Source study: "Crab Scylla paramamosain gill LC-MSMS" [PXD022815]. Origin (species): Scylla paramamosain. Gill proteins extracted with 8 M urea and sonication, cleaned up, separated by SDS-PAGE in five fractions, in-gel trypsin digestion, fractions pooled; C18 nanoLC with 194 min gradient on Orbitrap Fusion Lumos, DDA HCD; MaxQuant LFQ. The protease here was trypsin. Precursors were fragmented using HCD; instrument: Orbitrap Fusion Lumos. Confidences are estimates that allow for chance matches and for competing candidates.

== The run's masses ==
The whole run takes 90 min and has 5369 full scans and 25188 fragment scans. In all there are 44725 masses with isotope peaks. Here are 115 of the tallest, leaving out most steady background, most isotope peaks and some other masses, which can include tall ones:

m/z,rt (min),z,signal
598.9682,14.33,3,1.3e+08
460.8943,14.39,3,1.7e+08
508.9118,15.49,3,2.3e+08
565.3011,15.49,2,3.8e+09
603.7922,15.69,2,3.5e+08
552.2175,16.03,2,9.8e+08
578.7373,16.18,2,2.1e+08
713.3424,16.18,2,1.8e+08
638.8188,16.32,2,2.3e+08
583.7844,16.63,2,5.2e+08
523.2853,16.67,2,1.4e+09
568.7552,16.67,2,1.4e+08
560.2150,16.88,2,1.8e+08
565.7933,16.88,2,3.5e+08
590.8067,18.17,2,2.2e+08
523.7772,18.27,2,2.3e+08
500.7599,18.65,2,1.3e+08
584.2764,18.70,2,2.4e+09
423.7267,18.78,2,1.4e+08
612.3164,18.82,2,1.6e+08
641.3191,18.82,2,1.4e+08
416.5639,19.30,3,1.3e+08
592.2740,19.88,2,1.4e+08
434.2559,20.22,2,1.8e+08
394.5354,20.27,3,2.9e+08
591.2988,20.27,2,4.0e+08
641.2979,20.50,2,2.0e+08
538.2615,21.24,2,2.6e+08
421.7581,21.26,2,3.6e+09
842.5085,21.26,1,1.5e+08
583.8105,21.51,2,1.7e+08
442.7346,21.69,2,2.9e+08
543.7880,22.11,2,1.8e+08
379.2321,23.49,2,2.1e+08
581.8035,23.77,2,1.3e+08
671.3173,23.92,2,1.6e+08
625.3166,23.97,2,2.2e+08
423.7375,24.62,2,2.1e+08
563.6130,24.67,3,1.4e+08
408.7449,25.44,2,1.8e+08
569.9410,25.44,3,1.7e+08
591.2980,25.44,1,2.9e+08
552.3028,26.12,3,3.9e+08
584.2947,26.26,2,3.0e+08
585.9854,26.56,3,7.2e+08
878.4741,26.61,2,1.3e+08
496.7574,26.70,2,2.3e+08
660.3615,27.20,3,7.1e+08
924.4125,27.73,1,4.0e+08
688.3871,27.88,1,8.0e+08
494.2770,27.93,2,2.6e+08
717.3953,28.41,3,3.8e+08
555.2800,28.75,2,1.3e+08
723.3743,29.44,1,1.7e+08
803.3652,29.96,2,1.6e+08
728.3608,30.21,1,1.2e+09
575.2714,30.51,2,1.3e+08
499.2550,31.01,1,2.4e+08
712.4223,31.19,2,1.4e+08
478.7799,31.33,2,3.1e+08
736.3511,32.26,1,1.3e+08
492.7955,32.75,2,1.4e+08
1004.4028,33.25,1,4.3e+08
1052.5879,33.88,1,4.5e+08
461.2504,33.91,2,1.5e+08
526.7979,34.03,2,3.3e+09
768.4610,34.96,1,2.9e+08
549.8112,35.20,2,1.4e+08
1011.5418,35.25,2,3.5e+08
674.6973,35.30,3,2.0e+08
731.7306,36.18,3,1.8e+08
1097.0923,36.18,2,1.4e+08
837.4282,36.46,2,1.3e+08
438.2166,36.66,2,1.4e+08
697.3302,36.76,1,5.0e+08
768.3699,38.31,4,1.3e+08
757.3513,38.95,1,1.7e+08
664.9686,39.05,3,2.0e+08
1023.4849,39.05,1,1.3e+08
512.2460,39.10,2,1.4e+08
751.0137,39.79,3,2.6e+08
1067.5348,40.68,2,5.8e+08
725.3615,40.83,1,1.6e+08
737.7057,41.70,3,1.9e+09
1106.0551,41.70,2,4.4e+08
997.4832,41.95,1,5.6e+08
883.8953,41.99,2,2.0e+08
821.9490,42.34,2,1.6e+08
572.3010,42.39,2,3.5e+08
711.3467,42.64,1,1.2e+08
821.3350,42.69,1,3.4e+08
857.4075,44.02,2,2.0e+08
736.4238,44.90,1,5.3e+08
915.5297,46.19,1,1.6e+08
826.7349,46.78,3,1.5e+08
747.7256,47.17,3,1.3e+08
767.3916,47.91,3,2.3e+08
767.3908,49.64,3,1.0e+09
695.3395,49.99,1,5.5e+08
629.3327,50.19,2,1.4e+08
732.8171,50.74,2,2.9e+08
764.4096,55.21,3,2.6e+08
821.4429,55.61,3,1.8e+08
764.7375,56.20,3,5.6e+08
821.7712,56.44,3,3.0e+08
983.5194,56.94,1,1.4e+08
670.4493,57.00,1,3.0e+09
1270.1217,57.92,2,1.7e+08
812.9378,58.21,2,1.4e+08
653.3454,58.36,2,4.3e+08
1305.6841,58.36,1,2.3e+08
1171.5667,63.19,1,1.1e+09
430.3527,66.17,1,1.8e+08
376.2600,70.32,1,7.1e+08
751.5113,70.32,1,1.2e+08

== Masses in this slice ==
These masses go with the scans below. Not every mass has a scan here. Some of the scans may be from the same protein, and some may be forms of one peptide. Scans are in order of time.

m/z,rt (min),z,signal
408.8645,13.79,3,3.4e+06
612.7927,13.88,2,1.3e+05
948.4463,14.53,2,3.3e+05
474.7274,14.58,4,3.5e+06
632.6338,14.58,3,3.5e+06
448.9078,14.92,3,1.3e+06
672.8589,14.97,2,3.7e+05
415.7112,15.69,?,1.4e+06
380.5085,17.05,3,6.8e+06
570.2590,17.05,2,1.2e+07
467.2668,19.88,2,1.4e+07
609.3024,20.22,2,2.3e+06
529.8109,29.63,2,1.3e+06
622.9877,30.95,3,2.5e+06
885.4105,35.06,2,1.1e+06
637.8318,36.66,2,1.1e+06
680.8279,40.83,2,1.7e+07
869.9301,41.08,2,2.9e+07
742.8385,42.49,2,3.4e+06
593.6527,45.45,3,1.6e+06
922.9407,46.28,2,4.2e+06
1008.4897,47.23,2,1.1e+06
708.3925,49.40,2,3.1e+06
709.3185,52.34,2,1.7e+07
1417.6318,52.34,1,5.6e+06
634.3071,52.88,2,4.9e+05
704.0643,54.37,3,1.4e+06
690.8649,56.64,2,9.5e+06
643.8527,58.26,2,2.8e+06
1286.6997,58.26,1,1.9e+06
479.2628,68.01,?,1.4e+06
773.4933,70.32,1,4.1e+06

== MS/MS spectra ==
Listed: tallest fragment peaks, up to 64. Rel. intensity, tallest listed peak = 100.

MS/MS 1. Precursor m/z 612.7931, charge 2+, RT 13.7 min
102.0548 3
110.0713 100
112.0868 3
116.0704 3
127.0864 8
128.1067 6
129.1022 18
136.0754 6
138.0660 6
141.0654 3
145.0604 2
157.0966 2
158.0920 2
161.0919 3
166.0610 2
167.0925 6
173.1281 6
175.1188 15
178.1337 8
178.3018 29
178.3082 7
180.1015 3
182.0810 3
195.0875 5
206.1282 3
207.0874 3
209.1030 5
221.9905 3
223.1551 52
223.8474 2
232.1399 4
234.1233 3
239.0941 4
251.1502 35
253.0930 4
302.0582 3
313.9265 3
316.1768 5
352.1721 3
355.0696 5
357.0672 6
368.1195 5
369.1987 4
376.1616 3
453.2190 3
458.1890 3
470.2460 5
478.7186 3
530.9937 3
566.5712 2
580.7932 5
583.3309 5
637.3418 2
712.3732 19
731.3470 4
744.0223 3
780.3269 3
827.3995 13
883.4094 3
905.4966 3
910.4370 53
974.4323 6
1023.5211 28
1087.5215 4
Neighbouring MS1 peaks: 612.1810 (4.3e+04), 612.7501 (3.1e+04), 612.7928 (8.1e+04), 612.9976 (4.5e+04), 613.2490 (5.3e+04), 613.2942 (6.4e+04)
Peak annotations:
y1 175.12
y2 232.14
y3 369.20
y4 470.25
y5 583.33
y6 712.37
y7 827.40
y8 974.43
y9 1087.52
b2 251.15
y1-17 158.09
y3-17 352.17
y4-17 453.22
y8-64 910.44
y8-18(2+) 478.72
y9-64 1023.52
a2 223.16
precursor-64(2+) 580.79
internal HG-28 167.09
internal HG 195.09
imm E 102.05
imm H 110.07
imm R-17 112.09
Proposed peptide: HLM[Oxidation]DELTHGR (prob. 99%)
Protein: Cryptocyanin (O3P69_003805, A0AAW0UDB6)

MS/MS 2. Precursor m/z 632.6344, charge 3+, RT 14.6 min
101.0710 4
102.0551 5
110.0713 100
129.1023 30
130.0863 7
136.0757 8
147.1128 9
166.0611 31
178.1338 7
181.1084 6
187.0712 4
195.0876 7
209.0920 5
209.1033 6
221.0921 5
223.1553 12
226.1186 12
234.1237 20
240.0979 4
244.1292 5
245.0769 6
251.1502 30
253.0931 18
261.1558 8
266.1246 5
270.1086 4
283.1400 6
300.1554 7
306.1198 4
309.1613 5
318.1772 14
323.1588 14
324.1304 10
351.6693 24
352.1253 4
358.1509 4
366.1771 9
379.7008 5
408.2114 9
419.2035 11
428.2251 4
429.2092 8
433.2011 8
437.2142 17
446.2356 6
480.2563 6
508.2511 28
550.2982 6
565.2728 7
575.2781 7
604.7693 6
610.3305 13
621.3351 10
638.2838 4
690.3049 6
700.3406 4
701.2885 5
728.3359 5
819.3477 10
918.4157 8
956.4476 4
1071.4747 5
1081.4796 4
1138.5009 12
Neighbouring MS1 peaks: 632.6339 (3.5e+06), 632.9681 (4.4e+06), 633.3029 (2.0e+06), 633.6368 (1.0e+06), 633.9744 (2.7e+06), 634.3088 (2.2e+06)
Peak annotations:
y1 147.11
y2 261.16
y3 318.18
y4 446.24
y5 575.28
y6 690.30
y7 819.35
y8 918.42
y9 1081.48
y10 1138.50
y11(2+) 638.28
b2 251.15
b3 366.18
b4 437.21
b5 550.30
b6 621.34
b7(2+) 379.70
b8(2+) 408.21
y1-18 129.10
y1-17 130.09
y2-17 244.13
y4-18 428.23
y4-17 429.21
b4-18 419.20
a2 223.16
internal AH-28 181.11
internal DA 187.07
internal HG 195.09
internal AH 209.10
internal GY 221.09
internal ED 245.08
internal HD 253.09
internal AHG 266.12
internal DAI 300.16
internal HDA 324.13
internal HGY 358.15
imm Q 101.07
imm E 102.06
imm H 110.07
imm Y 136.08
Proposed peptide: IHDAIAHGYVEDEQGNK (prob. 99%)
Protein: Cryptocyanin (O3P69_003805, A0AAW0UDB6)

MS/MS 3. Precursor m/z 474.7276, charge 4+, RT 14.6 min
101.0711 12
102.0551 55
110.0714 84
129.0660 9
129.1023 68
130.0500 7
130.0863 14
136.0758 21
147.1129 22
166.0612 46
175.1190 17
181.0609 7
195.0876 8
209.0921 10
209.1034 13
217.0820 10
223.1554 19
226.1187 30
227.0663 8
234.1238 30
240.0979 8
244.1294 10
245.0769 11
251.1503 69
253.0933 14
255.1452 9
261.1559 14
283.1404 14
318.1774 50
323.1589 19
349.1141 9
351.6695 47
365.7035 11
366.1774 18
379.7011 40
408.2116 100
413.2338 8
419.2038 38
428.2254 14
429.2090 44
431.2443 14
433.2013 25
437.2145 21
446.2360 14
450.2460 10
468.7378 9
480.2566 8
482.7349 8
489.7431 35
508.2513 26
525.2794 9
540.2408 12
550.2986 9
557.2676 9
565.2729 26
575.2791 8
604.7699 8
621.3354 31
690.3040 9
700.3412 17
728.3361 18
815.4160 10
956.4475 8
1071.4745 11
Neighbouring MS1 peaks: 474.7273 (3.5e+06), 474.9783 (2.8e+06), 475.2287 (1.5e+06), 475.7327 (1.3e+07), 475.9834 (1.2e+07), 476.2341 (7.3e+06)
The same neutral mass as scan 2, at another charge and at about the same time. Shared peaks include scan 2's b7(2+), b8(2+), y1, y2, y3, y4, y5 and y6.
Peak annotations:
y1 147.11
y2 261.16
y3 318.18
y4 446.24
y5 575.28
y6 690.30
b2 251.15
b3 366.18
b4 437.21
b5 550.30
b6 621.34
b7(2+) 379.70
b8 815.42
b8(2+) 408.21
b9(2+) 489.74
y1-18 129.10
y1-17 130.09
y2-17 244.13
y4-18 428.23
y4-17 429.21
y5-18 557.27
b4-18 419.20
a2 223.16
internal HG 195.09
internal AH 209.10
internal ED-28 217.08
internal ED-18 227.07
internal ED 245.08
internal HD 253.09
imm Q 101.07
imm E 102.06
imm H 110.07
imm Y 136.08
Proposed peptide: IHDAIAHGYVEDEQGNK (prob. 99%)
Protein: Cryptocyanin (O3P69_003805, A0AAW0UDB6)

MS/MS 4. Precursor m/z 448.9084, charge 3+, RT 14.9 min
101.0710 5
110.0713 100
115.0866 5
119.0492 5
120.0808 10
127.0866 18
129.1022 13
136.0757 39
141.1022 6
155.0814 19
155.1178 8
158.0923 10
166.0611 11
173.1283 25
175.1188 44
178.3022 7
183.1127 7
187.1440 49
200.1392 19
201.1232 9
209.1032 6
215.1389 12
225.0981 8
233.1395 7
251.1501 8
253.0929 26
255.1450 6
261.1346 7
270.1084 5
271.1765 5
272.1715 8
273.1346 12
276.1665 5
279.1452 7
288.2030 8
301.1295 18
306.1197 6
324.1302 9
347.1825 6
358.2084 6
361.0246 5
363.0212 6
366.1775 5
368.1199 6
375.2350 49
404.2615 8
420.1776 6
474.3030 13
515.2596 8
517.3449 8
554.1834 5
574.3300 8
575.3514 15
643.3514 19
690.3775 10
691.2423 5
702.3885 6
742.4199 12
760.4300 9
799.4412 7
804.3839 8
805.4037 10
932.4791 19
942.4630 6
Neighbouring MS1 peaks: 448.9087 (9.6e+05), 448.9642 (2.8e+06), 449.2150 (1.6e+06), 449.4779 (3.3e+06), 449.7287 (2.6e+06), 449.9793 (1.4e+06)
Peak annotations:
y3 404.26
y4 517.34
y6 760.43
y8 932.48
b2 215.14
y1-18 129.10
y6-18 742.42
a2 187.14
Proposed peptide: TLTPGDNEITRK (prob. 90%)
Protein: Cryptocyanin (O3P69_003805, A0AAW0UDB6)

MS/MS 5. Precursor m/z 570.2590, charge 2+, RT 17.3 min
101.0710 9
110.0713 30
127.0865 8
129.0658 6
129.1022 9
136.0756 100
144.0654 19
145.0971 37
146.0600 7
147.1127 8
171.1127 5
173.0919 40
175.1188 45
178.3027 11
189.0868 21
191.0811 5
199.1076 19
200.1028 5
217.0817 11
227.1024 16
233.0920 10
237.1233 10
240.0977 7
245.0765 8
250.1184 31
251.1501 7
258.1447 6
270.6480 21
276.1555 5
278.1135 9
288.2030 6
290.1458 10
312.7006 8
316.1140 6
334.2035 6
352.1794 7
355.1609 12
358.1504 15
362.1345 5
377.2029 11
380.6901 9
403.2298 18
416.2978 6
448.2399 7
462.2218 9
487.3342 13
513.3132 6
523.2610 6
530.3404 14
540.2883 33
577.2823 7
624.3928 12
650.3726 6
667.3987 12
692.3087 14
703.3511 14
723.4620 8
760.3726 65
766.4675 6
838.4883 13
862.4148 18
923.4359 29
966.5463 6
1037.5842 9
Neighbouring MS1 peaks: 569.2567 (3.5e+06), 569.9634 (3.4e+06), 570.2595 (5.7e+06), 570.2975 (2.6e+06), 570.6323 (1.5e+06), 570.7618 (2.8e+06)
Peak annotations:
y1 175.12
y2 290.15
y3 403.23
y4 540.29
y4(2+) 270.65
y5 703.35
y5(2+) 352.18
y6 760.37
y6(2+) 380.69
y7 923.44
y7(2+) 462.22
b2 217.08
y4-17 523.26
b3-18 362.13
a2 189.09
internal HI 251.15
internal GYH 358.15
imm H 110.07
imm Y 136.08
Proposed peptide: DTYGYHIDR (prob. 99%)
Protein: Cryptocyanin (O3P69_003805, A0AAW0UDB6)

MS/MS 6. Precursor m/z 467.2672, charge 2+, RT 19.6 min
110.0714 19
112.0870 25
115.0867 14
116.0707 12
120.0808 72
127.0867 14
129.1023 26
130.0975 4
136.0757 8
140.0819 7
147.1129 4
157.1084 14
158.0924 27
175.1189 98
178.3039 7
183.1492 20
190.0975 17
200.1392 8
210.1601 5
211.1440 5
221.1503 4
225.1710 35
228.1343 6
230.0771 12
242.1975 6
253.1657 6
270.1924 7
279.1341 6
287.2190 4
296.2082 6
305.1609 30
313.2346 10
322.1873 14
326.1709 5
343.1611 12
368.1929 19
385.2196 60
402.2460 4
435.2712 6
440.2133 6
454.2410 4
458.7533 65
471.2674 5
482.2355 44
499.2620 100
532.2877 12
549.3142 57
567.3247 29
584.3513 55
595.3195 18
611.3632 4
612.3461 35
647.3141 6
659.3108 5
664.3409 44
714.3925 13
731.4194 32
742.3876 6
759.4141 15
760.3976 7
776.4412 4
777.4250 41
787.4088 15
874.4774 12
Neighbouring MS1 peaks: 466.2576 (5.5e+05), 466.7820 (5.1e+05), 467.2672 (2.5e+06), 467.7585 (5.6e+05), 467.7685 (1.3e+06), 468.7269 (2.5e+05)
Peak annotations:
y1 175.12
y2 322.19
y3 435.27
y4 549.31
y5 664.34
y6 777.43
b2 270.19
b3 385.22
b4 499.26
b5 612.35
b6 759.41
y1-18 157.11
y1-17 158.09
y2-17 305.16
y4-17 532.29
y5-17 647.31
y6-17 760.40
b2-17 253.17
b3-17 368.19
b4-17 482.24
b5-17 595.32
b6-17 742.39
a2 242.20
a4 471.27
a5 584.35
a6 731.42
precursor-17(2+) 458.75
internal NI-28 200.14
internal NI 228.13
internal DN 230.08
internal IDN 343.16
imm R-17 112.09
imm F 120.08
Proposed peptide: RIDNIFR (prob. 99%)
Protein: Cryptocyanin (O3P69_003805, A0AAW0UDB6)

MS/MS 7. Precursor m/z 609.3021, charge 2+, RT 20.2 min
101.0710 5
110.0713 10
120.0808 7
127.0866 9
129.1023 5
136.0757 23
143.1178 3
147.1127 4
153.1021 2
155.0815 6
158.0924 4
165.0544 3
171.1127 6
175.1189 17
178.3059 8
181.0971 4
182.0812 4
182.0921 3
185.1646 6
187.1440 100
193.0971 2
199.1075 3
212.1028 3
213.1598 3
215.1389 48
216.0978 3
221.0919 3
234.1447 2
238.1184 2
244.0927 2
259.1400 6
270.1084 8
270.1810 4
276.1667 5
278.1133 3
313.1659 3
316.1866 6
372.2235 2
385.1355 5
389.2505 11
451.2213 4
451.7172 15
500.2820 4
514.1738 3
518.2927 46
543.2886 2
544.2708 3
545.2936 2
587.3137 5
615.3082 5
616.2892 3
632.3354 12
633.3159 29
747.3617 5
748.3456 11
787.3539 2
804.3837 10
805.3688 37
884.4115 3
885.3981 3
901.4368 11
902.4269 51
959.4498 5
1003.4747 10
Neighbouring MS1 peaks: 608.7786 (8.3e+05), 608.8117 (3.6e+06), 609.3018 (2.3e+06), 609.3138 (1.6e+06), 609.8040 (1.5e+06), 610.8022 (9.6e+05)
Relative to scan 4, the neutral mass is about 127.11 Da lighter. Recurring here: scan 4's b2. Moved by the same mass: that scan's y6 to 633.32 (y5 here), y8 to 805.37 (y7 here).
Peak annotations:
y1 175.12
y2 276.17
y3 389.25
y4 518.29
y5 633.32
y6 748.35
y7 805.37
y8 902.43
y8(2+) 451.72
y9 1003.47
b2 215.14
b3 316.19
y1-17 158.09
y2-17 259.14
y3-17 372.22
y4-18 500.28
y5-18 615.31
y5-17 616.29
y7-18 787.35
y8-18 884.41
y8-17 885.40
a2 187.14
internal PG-28 127.09
internal PG 155.08
internal TP-28 171.11
internal TP-18 181.10
internal TP 199.11
internal PGD 270.11
internal PGDN[Deamidated] 385.14
internal PGDN[Deamidated]E 514.17
Proposed peptide: TLTPGDN[Deamidated]EITR (prob. 98%)
Protein: Cryptocyanin (O3P69_003805, A0AAW0UDB6)

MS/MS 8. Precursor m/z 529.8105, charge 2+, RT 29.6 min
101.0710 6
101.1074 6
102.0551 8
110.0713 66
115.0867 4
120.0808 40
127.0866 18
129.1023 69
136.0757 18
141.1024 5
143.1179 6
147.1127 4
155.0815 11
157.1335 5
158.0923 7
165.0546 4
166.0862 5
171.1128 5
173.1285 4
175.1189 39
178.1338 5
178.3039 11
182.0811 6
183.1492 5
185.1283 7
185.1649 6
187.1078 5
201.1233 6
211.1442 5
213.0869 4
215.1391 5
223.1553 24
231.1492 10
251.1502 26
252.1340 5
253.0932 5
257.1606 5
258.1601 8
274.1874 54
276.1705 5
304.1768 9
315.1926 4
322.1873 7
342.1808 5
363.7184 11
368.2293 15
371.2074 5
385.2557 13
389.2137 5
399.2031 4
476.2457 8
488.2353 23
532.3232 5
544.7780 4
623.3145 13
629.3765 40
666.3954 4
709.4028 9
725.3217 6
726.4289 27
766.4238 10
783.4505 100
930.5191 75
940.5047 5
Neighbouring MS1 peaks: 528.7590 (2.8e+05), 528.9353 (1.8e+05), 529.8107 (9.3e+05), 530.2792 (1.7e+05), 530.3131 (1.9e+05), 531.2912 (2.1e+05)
Peak annotations:
y1 175.12
y3 385.26
y4 532.32
y5 629.38
y5(2+) 315.19
y6 726.43
y6(2+) 363.72
y7 783.45
y8 930.52
b2 276.17
y1-17 158.09
y3-17 368.23
y6-17 709.40
y7-17 766.42
b2-18 258.16
a1 101.11
internal GP-28 127.09
internal GP 155.08
internal PI-28 183.15
internal PI 211.14
internal GPP 252.13
internal PPF 342.18
internal FGPP 399.20
imm F 120.08
Proposed peptide: KFGPPFPIR (prob. 99%)
Protein: Cryptocyanin (O3P69_003805, A0AAW0UDB6)

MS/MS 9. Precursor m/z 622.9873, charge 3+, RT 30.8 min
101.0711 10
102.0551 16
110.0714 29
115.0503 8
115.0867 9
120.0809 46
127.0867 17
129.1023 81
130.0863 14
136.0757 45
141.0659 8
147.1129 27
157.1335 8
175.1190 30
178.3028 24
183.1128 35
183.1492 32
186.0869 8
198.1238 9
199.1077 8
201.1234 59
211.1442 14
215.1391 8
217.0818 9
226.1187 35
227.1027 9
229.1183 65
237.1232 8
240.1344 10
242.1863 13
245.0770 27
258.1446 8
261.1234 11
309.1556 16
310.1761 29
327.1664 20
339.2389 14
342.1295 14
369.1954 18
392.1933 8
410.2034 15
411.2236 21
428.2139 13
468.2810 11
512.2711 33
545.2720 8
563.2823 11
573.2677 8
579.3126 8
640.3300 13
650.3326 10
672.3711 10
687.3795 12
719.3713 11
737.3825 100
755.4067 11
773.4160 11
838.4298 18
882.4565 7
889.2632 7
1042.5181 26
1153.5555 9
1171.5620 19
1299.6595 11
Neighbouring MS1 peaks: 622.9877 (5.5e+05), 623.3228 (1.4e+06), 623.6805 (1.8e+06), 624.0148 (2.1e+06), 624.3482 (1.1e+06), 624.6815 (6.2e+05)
Peak annotations:
y1 147.11
y2 310.18
y3 411.22
y4 512.27
y5 640.33
y6 737.38
y6(2+) 369.20
y7 838.43
y9 1042.52
y10 1171.56
y11 1299.66
y11(2+) 650.33
y13(2+) 755.41
b2 229.12
b8 882.46
y1-18 129.10
y1-17 130.09
y6-18 719.37
y10-18 1153.56
a2 201.12
internal PL-28 183.15
internal PQ-28 198.12
internal TP 199.11
internal PL 211.14
internal DE-28 217.08
internal PQ 226.12
internal EP 227.10
internal KE-18 240.13
internal LK 242.19
internal DE 245.08
internal KE 258.14
internal TPQ-18 309.16
internal TPQ 327.17
internal PLK 339.24
internal DEP 342.13
internal TPQT 428.21
internal EPLK 468.28
internal PLKEGF 672.37
imm Q 101.07
imm E 102.06
imm F 120.08
imm Y 136.08
Proposed peptide: LDEPLKEGFTPQTTYK (prob. 99%)
Protein: Cryptocyanin (O3P69_003805, A0AAW0UDB6)

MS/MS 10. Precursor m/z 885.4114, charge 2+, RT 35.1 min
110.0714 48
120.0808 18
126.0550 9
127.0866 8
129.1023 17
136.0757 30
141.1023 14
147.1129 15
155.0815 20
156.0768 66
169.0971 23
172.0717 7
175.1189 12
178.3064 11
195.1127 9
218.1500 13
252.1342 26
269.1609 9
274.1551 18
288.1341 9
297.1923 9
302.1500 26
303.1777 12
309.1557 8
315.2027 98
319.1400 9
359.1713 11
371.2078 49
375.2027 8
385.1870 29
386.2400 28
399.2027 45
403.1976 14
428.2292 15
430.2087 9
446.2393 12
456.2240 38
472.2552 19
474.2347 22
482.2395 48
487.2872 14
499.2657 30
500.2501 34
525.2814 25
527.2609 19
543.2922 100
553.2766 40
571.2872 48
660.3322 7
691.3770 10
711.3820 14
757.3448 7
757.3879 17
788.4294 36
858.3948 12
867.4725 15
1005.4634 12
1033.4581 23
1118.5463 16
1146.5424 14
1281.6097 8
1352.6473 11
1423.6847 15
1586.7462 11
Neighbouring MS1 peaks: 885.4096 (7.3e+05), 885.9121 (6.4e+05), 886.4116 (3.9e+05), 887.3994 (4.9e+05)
Peak annotations:
y1 156.08
y2 319.14
b4 499.27
b6 757.34
b8 1033.46
b9 1146.54
b4-17 482.24
a8 1005.46
a9 1118.55
imm H 110.07
imm F 120.08
imm Y 136.08
Proposed peptide: ERVNEEEFIYAAYH (prob. 55%)
Protein: Cryptocyanin (O3P69_003805, A0AAW0UDB6), if the peptide is right

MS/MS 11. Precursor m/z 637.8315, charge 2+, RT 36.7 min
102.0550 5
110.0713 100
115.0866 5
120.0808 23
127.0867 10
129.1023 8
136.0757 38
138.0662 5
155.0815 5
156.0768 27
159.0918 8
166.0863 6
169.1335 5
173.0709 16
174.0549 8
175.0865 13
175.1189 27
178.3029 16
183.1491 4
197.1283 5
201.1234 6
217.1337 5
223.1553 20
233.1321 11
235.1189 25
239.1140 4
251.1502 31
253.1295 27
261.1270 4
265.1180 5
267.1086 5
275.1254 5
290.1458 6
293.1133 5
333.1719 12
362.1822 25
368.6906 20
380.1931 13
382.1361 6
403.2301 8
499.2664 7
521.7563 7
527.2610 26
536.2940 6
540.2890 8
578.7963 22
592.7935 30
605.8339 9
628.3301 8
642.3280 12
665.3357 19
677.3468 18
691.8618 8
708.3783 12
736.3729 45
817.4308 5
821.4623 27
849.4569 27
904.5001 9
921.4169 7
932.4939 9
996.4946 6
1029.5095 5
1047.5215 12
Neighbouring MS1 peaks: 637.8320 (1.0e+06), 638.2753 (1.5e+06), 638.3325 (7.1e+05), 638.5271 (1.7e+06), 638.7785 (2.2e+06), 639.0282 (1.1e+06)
Peak annotations:
y1 166.09
b4 536.29
b5 665.34
b5(2+) 333.17
b6 736.37
b6(2+) 368.69
b7 849.46
b8 996.49
b8-64 932.49
a6 708.38
a7 821.46
precursor-64(2+) 605.83
internal HLE-18 362.18
internal HLE 380.19
imm E 102.06
imm H 110.07
imm F 120.08
Proposed peptide: RHLEEAIM[Oxidation]LF (prob. 99%)
Protein: Cryptocyanin (O3P69_003805, A0AAW0UDB6)

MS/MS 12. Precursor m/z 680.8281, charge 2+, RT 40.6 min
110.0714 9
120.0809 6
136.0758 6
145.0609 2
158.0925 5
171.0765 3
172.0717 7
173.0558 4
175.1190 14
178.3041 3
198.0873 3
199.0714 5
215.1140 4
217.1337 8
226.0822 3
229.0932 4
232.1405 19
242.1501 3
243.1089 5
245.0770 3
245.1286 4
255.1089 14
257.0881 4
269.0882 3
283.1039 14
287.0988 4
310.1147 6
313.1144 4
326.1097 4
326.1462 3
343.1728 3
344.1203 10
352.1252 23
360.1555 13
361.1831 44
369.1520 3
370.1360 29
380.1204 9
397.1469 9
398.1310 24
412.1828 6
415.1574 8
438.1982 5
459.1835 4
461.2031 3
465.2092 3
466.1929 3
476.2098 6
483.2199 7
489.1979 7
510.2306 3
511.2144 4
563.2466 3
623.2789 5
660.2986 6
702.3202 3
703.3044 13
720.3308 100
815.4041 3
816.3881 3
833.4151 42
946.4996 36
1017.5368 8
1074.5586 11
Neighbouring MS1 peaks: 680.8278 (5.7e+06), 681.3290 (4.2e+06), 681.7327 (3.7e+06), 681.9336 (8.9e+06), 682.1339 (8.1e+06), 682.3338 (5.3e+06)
Peak annotations:
y1 175.12
y2 232.14
y3 361.18
y4 476.21
y5 623.28
y6 720.33
y7 833.42
y8 946.50
y9 1017.54
y10 1074.56
b2 173.06
b3 287.10
b4 344.12
b5 415.16
y1-17 158.09
y2-17 215.11
y3-18 343.17
y4-17 459.18
y6-18 702.32
y6-17 703.30
y7-18 815.40
y7-17 816.39
b3-18 269.09
b4-18 326.11
b5-18 397.15
b5-17 398.13
b6-18 510.23
b6-17 511.21
a2 145.06
internal GN 172.07
internal PF-28 217.13
internal GNG 229.09
internal GAI 242.15
internal NGA 243.11
internal DE 245.08
internal PF 245.13
internal PFD 360.16
internal PFDE 489.20
imm F 120.08
Proposed peptide: DGNGAIIPFDEGR (prob. 99%)
Protein: Cryptocyanin (O3P69_003805, A0AAW0UDB6)

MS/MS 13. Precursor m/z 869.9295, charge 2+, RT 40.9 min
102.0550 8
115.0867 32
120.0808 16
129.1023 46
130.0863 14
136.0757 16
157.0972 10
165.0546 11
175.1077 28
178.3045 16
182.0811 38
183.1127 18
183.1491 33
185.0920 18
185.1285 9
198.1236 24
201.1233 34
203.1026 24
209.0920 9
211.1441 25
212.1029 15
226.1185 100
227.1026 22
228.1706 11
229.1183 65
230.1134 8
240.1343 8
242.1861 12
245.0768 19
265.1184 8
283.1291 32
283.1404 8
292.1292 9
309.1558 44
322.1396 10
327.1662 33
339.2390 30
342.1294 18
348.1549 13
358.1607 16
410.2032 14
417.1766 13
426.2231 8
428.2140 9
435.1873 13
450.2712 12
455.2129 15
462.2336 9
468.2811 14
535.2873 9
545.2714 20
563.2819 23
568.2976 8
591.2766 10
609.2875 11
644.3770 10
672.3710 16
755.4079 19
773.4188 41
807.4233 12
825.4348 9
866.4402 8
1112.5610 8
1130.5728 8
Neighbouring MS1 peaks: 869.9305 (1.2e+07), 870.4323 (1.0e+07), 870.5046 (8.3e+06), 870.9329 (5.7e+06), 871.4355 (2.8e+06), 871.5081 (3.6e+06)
Against scan 9, the neutral mass is about 128.10 Da lighter. Shared peaks include scan 9's b2. Moved by the same mass: scan 9's y2 to 182.08 (y1 here), y3 to 283.13 (y2 here), y6 to 609.29 (y5 here).
Peak annotations:
y1 182.08
y2 283.13
y5 609.29
b2 229.12
b3 358.16
b4 455.21
b5 568.30
b7 825.43
b10 1130.57
y2-18 265.12
y5-18 591.28
b7-18 807.42
b10-18 1112.56
a2 201.12
internal TPQ-18 309.16
internal TPQ 327.17
internal PLK 339.24
internal DEP 342.13
internal TPQT 428.21
internal EGFT 435.19
internal KEGF 462.23
internal EPLK 468.28
internal PLKEGF 672.37
imm E 102.06
imm F 120.08
imm Y 136.08
Proposed peptide: LDEPLKEGFTPQTTY (prob. 99%)
Protein: Cryptocyanin (O3P69_003805, A0AAW0UDB6)

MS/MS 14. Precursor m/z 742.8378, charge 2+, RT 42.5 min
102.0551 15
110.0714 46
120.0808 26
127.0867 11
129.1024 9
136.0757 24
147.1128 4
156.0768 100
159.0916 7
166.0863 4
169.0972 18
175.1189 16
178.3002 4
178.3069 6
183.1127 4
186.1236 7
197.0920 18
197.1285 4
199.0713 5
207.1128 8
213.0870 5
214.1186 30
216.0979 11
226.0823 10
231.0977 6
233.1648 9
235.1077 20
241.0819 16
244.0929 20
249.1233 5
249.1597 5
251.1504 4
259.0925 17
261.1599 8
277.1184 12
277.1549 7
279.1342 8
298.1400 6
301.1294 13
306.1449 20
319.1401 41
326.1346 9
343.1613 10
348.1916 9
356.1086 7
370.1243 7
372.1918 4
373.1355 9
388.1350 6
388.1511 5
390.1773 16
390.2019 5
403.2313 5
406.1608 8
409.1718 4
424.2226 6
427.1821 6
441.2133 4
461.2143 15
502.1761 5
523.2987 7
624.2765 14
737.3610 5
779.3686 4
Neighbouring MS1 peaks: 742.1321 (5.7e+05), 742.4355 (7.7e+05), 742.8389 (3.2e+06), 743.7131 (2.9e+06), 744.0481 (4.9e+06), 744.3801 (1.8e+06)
Peak annotations:
y1 156.08
y2 319.14
y3 390.18
y4 461.21
y5 624.28
y6 737.36
b2 214.12
b3 343.16
y2-18 301.13
b2-17 197.09
b3-17 326.13
a2 186.12
internal YA-28 207.11
internal NE-28 216.10
internal NE-18 226.08
internal EE-28 231.10
internal FI-28 233.16
internal YA 235.11
internal EE-18 241.08
internal NE 244.09
internal EF-28 249.12
internal IY-28 249.16
internal EE 259.09
internal FI 261.16
internal EF 277.12
internal IY 277.15
internal YAA 306.14
internal IYA 348.19
internal EEE-18 370.12
internal EFI-18 372.19
internal NEE 373.14
internal EEE 388.14
internal EEF-18 388.15
internal EFI 390.20
internal EEF 406.16
internal FIY 424.22
internal NEEE 502.18
imm E 102.06
imm H 110.07
imm F 120.08
imm Y 136.08
Proposed peptide: VNEEEFIYAAYH (prob. 99%)
Protein: Cryptocyanin (O3P69_003805, A0AAW0UDB6)

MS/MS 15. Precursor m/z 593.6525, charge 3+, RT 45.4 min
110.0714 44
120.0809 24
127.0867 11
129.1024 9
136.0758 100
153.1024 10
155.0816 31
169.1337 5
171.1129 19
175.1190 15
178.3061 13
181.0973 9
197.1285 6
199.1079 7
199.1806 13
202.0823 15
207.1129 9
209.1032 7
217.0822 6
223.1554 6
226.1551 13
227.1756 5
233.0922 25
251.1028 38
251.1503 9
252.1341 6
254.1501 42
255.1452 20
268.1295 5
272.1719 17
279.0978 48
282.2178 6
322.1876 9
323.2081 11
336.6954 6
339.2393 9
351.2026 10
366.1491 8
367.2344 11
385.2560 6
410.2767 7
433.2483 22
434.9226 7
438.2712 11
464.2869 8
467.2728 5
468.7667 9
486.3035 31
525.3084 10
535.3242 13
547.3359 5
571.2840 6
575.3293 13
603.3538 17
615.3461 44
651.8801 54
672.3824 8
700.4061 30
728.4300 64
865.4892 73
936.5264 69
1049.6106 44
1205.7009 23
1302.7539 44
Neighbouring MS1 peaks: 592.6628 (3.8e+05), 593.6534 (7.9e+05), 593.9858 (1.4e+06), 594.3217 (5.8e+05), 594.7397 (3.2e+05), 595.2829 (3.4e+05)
Peak annotations:
y1 175.12
y2 272.17
y3 385.26
y4 486.30
y5 615.35
y6 728.43
y7 865.49
y7(2+) 433.25
y8 936.53
y8(2+) 468.77
y9 1049.61
y9(2+) 525.31
y11 1205.70
y11(2+) 603.35
y12 1302.75
y12(2+) 651.88
y13(2+) 700.41
y13(3+) 467.27
b2 279.10
y2-17 255.15
a2 251.10
internal PG-28 127.09
internal PG 155.08
internal TP-28 171.11
internal TP-18 181.10
internal TP 199.11
internal AH 209.10
internal DT 217.08
internal HL-28 223.16
internal HL 251.15
internal PPG 252.13
internal PGV 254.15
internal LAH 322.19
internal PPGV 351.20
internal PGVL 367.23
internal PGVLA 438.27
internal PPGVL 464.29
internal PPGVLA 535.32
internal PGVLAH 575.33
imm H 110.07
imm Y 136.08
Proposed peptide: YDTPPGVLAHLETLPR (prob. 99%)
Protein: Cryptocyanin (O3P69_003805, A0AAW0UDB6)

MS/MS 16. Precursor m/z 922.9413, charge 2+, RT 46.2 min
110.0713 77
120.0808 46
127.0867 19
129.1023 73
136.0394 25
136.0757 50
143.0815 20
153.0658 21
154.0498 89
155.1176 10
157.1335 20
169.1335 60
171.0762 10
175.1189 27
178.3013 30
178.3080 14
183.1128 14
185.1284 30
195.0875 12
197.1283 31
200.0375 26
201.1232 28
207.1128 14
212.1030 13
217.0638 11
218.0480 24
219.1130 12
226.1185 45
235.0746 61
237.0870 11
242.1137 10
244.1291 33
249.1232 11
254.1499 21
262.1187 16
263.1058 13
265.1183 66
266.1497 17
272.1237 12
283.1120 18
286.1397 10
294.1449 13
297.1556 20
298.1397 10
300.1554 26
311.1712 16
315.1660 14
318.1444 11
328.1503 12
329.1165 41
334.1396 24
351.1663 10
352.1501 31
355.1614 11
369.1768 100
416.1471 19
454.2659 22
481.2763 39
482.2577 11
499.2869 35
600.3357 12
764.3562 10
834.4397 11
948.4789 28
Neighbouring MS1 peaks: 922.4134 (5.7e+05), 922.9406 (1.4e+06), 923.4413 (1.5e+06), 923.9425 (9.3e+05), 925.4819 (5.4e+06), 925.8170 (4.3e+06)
Peak annotations:
y2 329.12
y3 416.15
b2 185.13
b3 300.16
b5 499.29
b6 600.34
b8 834.44
b9 948.48
y2-64 265.12
y3-64 352.15
y14-18(2+) 764.36
b5-18 481.28
b5-17 482.26
a2 157.13
internal PVG 254.15
internal VGD 272.12
internal GDI 286.14
internal NPV 311.17
internal ADK 315.17
internal PVGD 369.18
imm F 120.08
imm Y 136.08
Proposed peptide: LADKATSFNPVGDISM[Oxidation]Y (prob. 99%)
Protein: Cryptocyanin (O3P69_003805, A0AAW0UDB6)

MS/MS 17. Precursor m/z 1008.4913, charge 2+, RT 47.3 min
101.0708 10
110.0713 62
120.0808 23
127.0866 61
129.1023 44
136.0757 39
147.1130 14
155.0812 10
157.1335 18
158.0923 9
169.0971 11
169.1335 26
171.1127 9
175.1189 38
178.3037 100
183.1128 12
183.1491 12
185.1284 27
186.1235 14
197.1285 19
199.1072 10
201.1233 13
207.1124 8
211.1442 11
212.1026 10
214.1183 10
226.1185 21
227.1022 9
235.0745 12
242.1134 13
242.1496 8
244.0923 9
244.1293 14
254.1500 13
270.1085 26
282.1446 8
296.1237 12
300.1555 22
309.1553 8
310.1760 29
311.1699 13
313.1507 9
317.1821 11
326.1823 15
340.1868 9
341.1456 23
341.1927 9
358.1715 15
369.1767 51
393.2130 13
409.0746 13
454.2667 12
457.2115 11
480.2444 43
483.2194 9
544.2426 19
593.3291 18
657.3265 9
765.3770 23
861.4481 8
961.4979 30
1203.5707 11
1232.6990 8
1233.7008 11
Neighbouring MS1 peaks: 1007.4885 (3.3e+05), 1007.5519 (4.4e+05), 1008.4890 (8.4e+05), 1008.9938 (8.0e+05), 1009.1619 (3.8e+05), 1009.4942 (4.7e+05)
Peak annotations: no ion series assigned
Proposed peptide: unassigned

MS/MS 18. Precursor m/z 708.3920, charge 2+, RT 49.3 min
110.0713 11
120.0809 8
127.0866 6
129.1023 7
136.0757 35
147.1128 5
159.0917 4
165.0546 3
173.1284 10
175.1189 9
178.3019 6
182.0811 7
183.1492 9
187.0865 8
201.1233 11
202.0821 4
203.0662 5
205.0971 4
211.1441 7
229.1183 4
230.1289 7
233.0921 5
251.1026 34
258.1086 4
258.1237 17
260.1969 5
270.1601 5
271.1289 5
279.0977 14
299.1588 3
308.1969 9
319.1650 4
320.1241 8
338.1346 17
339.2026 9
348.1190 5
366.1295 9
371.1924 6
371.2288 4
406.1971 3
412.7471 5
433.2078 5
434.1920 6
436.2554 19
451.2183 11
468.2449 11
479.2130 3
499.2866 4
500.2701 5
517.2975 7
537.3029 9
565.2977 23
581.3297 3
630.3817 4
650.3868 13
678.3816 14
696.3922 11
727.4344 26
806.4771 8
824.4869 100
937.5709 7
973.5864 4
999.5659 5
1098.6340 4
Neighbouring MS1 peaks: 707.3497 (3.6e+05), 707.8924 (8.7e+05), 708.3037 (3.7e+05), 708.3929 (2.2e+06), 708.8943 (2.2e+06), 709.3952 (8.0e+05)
Peak annotations:
y1 147.11
y2 260.20
y4 517.30
y5 630.38
y6 727.43
y7 824.49
y7(2+) 412.75
y8 937.57
b2 201.12
b4 479.21
y1-18 129.10
y3-18 371.23
y4-18 499.29
y4-17 500.27
y7-18 806.48
a2 173.13
a4 451.22
internal LPP 308.20
internal PLQ 339.20
internal SN[Deamidated]Y-18 348.12
internal SN[Deamidated]Y 366.13
internal LQE 371.19
internal PPLQ 436.26
internal PLQE 468.24
internal PPLQE 565.30
internal PLQEL 581.33
internal PPLQEL 678.38
imm Y 136.08
Proposed peptide: ISN[Deamidated]YLPPLQELK (prob. 98%)
Protein: Cryptocyanin (O3P69_003805, A0AAW0UDB6)

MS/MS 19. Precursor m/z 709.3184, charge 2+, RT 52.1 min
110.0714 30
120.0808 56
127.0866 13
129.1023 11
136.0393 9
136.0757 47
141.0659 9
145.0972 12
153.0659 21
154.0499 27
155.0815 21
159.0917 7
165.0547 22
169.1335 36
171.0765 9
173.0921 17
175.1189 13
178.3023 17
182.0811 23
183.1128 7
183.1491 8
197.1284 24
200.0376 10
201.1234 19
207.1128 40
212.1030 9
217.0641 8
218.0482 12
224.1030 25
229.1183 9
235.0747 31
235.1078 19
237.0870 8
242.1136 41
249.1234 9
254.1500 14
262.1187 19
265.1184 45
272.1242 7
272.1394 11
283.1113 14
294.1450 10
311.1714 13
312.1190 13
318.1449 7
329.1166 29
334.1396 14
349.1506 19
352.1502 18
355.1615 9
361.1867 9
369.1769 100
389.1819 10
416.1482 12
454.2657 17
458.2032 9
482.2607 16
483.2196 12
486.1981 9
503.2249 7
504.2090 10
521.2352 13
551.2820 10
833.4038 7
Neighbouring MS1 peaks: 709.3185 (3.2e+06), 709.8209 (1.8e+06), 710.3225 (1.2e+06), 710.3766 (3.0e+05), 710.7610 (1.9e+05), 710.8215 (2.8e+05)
Relative to scan 16, the neutral mass is about 427.25 Da lighter. The peaks in common include that scan's y2 and y3. Moved by the same mass: that scan's b6 to 173.09 (b2 here), b9 to 521.24 (b5 here).
Peak annotations:
y1 182.08
y2 329.12
y3 416.15
b2 173.09
b5 521.24
y2-64 265.12
y3-64 352.15
y8-64 833.40
b2-18 155.08
b3-18 242.11
b4-18 389.18
b5-18 503.22
b5-17 504.21
a2 145.10
internal PVG 254.15
internal VGD 272.12
internal NPV 311.17
internal SFN 349.15
internal PVGD 369.18
internal PVGDI 482.26
imm F 120.08
imm Y 136.08
Proposed peptide: ATSFNPVGDISM[Oxidation]Y (prob. 90%)
Protein: Cryptocyanin (O3P69_003805, A0AAW0UDB6)

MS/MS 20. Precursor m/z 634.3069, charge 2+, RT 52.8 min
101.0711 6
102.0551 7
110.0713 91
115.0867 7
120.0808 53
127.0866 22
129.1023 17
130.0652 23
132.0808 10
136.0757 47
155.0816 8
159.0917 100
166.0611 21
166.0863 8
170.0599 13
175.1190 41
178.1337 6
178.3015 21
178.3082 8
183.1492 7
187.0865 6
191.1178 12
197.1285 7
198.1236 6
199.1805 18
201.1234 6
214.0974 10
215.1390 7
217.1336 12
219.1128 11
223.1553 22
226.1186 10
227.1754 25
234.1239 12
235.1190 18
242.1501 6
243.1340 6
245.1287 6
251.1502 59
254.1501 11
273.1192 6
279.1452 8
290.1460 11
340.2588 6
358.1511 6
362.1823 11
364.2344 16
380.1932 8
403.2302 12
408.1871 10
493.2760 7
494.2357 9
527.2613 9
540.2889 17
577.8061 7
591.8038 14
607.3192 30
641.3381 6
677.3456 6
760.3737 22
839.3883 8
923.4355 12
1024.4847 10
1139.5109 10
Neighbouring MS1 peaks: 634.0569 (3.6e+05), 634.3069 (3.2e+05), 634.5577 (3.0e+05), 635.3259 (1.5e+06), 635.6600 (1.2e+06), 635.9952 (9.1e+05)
Against scan 5, the neutral mass is about 128.10 Da heavier. The peaks in common include that scan's y1, y2, y3, y4, y6 and y7.
Peak annotations:
y1 175.12
y2 290.15
y3 403.23
y4 540.29
y6 760.37
y7 923.44
y8 1024.48
y9 1139.51
y2-17 273.12
b2-18 226.12
internal GYH 358.15
imm H 110.07
imm Y 136.08
Proposed peptide: KDTYGYHIDR (prob. 99%)
Protein: Cryptocyanin (O3P69_003805, A0AAW0UDB6)

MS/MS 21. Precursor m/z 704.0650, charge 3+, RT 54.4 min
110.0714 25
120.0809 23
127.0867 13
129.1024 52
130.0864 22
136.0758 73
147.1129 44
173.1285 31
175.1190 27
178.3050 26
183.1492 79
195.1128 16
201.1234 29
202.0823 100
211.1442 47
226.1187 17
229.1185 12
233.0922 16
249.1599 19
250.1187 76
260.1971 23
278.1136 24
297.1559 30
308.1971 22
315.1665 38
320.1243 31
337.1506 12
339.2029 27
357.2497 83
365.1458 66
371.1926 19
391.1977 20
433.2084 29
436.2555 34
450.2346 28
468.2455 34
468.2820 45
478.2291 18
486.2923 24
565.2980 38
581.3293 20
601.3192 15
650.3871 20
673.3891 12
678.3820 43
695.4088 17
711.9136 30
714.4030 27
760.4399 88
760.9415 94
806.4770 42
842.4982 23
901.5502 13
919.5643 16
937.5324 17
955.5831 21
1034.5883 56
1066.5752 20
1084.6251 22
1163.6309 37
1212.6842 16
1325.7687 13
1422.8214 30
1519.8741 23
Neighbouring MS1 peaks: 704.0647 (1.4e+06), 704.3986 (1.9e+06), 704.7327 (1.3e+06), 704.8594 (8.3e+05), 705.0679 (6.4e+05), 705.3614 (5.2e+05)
Compared with scan 18, the neutral mass is about 694.40 Da heavier. The peaks in common include scan 18's b2, y1 and y2.
Peak annotations:
y1 147.11
y2 260.20
y3 357.25
y4 486.29
y5 601.32
y6 714.40
y7 842.50
y8 955.58
y9 1084.63
y10 1212.68
y11 1325.77
y12 1422.82
y12(2+) 711.91
y13 1519.87
y13(2+) 760.44
b2 201.12
b3 315.17
b4 478.23
y1-18 129.10
y1-17 130.09
y4-18 468.28
b3-18 297.16
a2 173.13
a4 450.23
internal LPP 308.20
internal PLQ 339.20
internal SNY 365.15
internal LQE 371.19
internal NYL 391.20
internal PPLQ 436.26
internal PLQE 468.25
internal PPLQE 565.30
internal PLQEL 581.33
internal PPLQEL 678.38
imm Y 136.08
y13(2+) isotope 760.94
Proposed peptide: ISNYLPPLQELKLDEPLK (prob. 99%)
Protein: Cryptocyanin (O3P69_003805, A0AAW0UDB6)

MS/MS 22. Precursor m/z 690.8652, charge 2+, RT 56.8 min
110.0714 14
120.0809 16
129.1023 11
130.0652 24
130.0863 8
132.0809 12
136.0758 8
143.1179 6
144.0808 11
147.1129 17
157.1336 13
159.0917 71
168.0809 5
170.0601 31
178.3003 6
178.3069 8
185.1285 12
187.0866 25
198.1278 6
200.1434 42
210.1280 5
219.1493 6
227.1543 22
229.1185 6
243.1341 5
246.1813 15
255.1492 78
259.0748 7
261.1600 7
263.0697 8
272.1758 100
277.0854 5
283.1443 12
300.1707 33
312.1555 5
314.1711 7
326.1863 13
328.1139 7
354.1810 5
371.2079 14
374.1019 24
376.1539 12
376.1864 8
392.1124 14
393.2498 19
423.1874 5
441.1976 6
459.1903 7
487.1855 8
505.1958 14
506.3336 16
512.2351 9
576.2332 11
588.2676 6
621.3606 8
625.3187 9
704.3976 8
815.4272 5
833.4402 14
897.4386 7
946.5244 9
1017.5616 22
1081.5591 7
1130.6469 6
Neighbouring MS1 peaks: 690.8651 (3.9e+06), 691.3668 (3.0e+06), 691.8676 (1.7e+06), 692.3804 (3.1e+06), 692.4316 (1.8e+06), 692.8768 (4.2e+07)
Peak annotations:
y1 147.11
y2 246.18
y3 393.25
y4 506.33
y5 621.36
y7 897.44
y9 1081.56
b2 300.17
b3 371.21
y1-18 129.10
y1-17 130.09
y6-64 704.40
y6-17(2+) 376.19
y7-64 833.44
y8-64 946.52
y9-64 1017.56
y10-64 1130.65
a2 272.18
internal AIE 314.17
internal EM[Oxidation]D-18 374.10
internal M[Oxidation]DL 376.15
internal EM[Oxidation]D 392.11
internal IEM[Oxidation]D 505.20
imm F 120.08
imm W 159.09
Proposed peptide: WLAIEM[Oxidation]DLFVK (prob. 99%)
Protein: Cryptocyanin (O3P69_003805, A0AAW0UDB6)

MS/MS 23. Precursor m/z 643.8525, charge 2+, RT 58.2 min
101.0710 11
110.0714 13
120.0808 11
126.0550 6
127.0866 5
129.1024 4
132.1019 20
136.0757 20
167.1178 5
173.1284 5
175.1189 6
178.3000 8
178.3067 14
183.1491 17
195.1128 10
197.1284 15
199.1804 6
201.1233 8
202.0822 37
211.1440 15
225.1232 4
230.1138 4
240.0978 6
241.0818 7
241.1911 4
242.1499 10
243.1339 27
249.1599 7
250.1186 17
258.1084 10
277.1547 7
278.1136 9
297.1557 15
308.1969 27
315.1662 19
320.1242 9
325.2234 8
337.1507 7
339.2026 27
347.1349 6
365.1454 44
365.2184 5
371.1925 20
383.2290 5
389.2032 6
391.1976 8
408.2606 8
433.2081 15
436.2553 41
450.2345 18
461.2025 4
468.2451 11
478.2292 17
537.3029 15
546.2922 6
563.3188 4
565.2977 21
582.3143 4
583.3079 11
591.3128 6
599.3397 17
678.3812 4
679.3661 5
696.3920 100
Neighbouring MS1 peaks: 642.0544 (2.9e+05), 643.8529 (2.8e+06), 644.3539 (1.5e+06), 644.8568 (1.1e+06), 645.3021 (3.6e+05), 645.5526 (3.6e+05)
Relative to scan 21, this peptide measures about 823.48 Da lighter. Shared peaks include scan 21's b2, b3 and b4. Moved by the same mass: that scan's y8 to 132.10 (y1 here), y10 to 389.20 (y3 here), y12 to 599.34 (y5 here), y13 to 696.39 (y6 here).
Peak annotations:
y1 132.10
y3 389.20
y5 599.34
y6 696.39
b2 201.12
b3 315.17
b4 478.23
b5 591.31
y2-18 243.13
y3-18 371.19
y5-17 582.31
y6-18 678.38
y6-17 679.37
b3-18 297.16
b4-17 461.20
a2 173.13
a4 450.23
a5 563.32
internal LPP 308.20
internal PLQ 339.20
internal SNY-18 347.13
internal SNY 365.15
internal NYL 391.20
internal PPLQ 436.26
internal PLQE 468.25
internal PPLQE 565.30
imm Q 101.07
imm Y 136.08
Proposed peptide: ISNYLPPLQEL (prob. 99%)
Protein: Cryptocyanin (O3P69_003805, A0AAW0UDB6)

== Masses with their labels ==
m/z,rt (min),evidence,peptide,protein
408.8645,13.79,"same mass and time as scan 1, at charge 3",HLM[Oxidation]DELTHGR,Cryptocyanin (A0AAW0UDB6)
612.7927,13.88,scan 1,HLM[Oxidation]DELTHGR,Cryptocyanin (A0AAW0UDB6)
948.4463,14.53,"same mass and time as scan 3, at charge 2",IHDAIAHGYVEDEQGNK,Cryptocyanin (A0AAW0UDB6)
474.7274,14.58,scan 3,IHDAIAHGYVEDEQGNK,Cryptocyanin (A0AAW0UDB6)
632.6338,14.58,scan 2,IHDAIAHGYVEDEQGNK,Cryptocyanin (A0AAW0UDB6)
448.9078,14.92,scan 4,TLTPGDNEITRK,Cryptocyanin (A0AAW0UDB6)
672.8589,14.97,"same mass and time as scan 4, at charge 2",TLTPGDNEITRK,Cryptocyanin (A0AAW0UDB6)
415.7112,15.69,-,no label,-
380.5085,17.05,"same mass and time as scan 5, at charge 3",DTYGYHIDR,Cryptocyanin (A0AAW0UDB6)
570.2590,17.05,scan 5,DTYGYHIDR,Cryptocyanin (A0AAW0UDB6)
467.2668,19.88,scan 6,RIDNIFR,Cryptocyanin (A0AAW0UDB6)
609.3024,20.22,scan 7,TLTPGDN[Deamidated]EITR,Cryptocyanin (A0AAW0UDB6)
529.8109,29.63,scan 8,KFGPPFPIR,Cryptocyanin (A0AAW0UDB6)
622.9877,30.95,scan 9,LDEPLKEGFTPQTTYK,Cryptocyanin (A0AAW0UDB6)
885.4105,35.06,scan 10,ERVNEEEFIYAAYH (uncertain),"Cryptocyanin (A0AAW0UDB6), if the peptide is right"
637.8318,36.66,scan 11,RHLEEAIM[Oxidation]LF,Cryptocyanin (A0AAW0UDB6)
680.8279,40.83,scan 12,DGNGAIIPFDEGR,Cryptocyanin (A0AAW0UDB6)
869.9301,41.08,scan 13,LDEPLKEGFTPQTTY,Cryptocyanin (A0AAW0UDB6)
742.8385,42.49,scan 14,VNEEEFIYAAYH,Cryptocyanin (A0AAW0UDB6)
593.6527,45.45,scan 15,YDTPPGVLAHLETLPR,Cryptocyanin (A0AAW0UDB6)
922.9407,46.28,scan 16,LADKATSFNPVGDISM[Oxidation]Y,Cryptocyanin (A0AAW0UDB6)
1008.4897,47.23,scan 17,no label,-
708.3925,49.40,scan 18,ISN[Deamidated]YLPPLQELK,Cryptocyanin (A0AAW0UDB6)
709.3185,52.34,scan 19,ATSFNPVGDISM[Oxidation]Y,Cryptocyanin (A0AAW0UDB6)
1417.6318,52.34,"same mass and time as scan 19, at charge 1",ATSFNPVGDISM[Oxidation]Y,Cryptocyanin (A0AAW0UDB6)
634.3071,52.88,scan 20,KDTYGYHIDR,Cryptocyanin (A0AAW0UDB6)
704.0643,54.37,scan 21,ISNYLPPLQELKLDEPLK,Cryptocyanin (A0AAW0UDB6)
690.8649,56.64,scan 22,WLAIEM[Oxidation]DLFVK,Cryptocyanin (A0AAW0UDB6)
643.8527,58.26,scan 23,ISNYLPPLQEL,Cryptocyanin (A0AAW0UDB6)
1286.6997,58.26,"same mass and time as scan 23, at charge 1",ISNYLPPLQEL,Cryptocyanin (A0AAW0UDB6)
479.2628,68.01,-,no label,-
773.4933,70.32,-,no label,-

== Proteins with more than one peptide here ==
- Scans 1, 2, 3, 4, 5, 6, 7, 8, 9, 11, 12, 13, 14, 15, 16, 18, 19, 20, 21, 22 and 23: 20 peptides of Cryptocyanin (O3P69_003805, A0AAW0UDB6). These scans cover residues 54-70, 79-88, 102-111, 134-145, 231-240, 261-296, 321-337, 386-401, 411-417 and 513-548 of its 678 residues. Scan 10 may belong here too.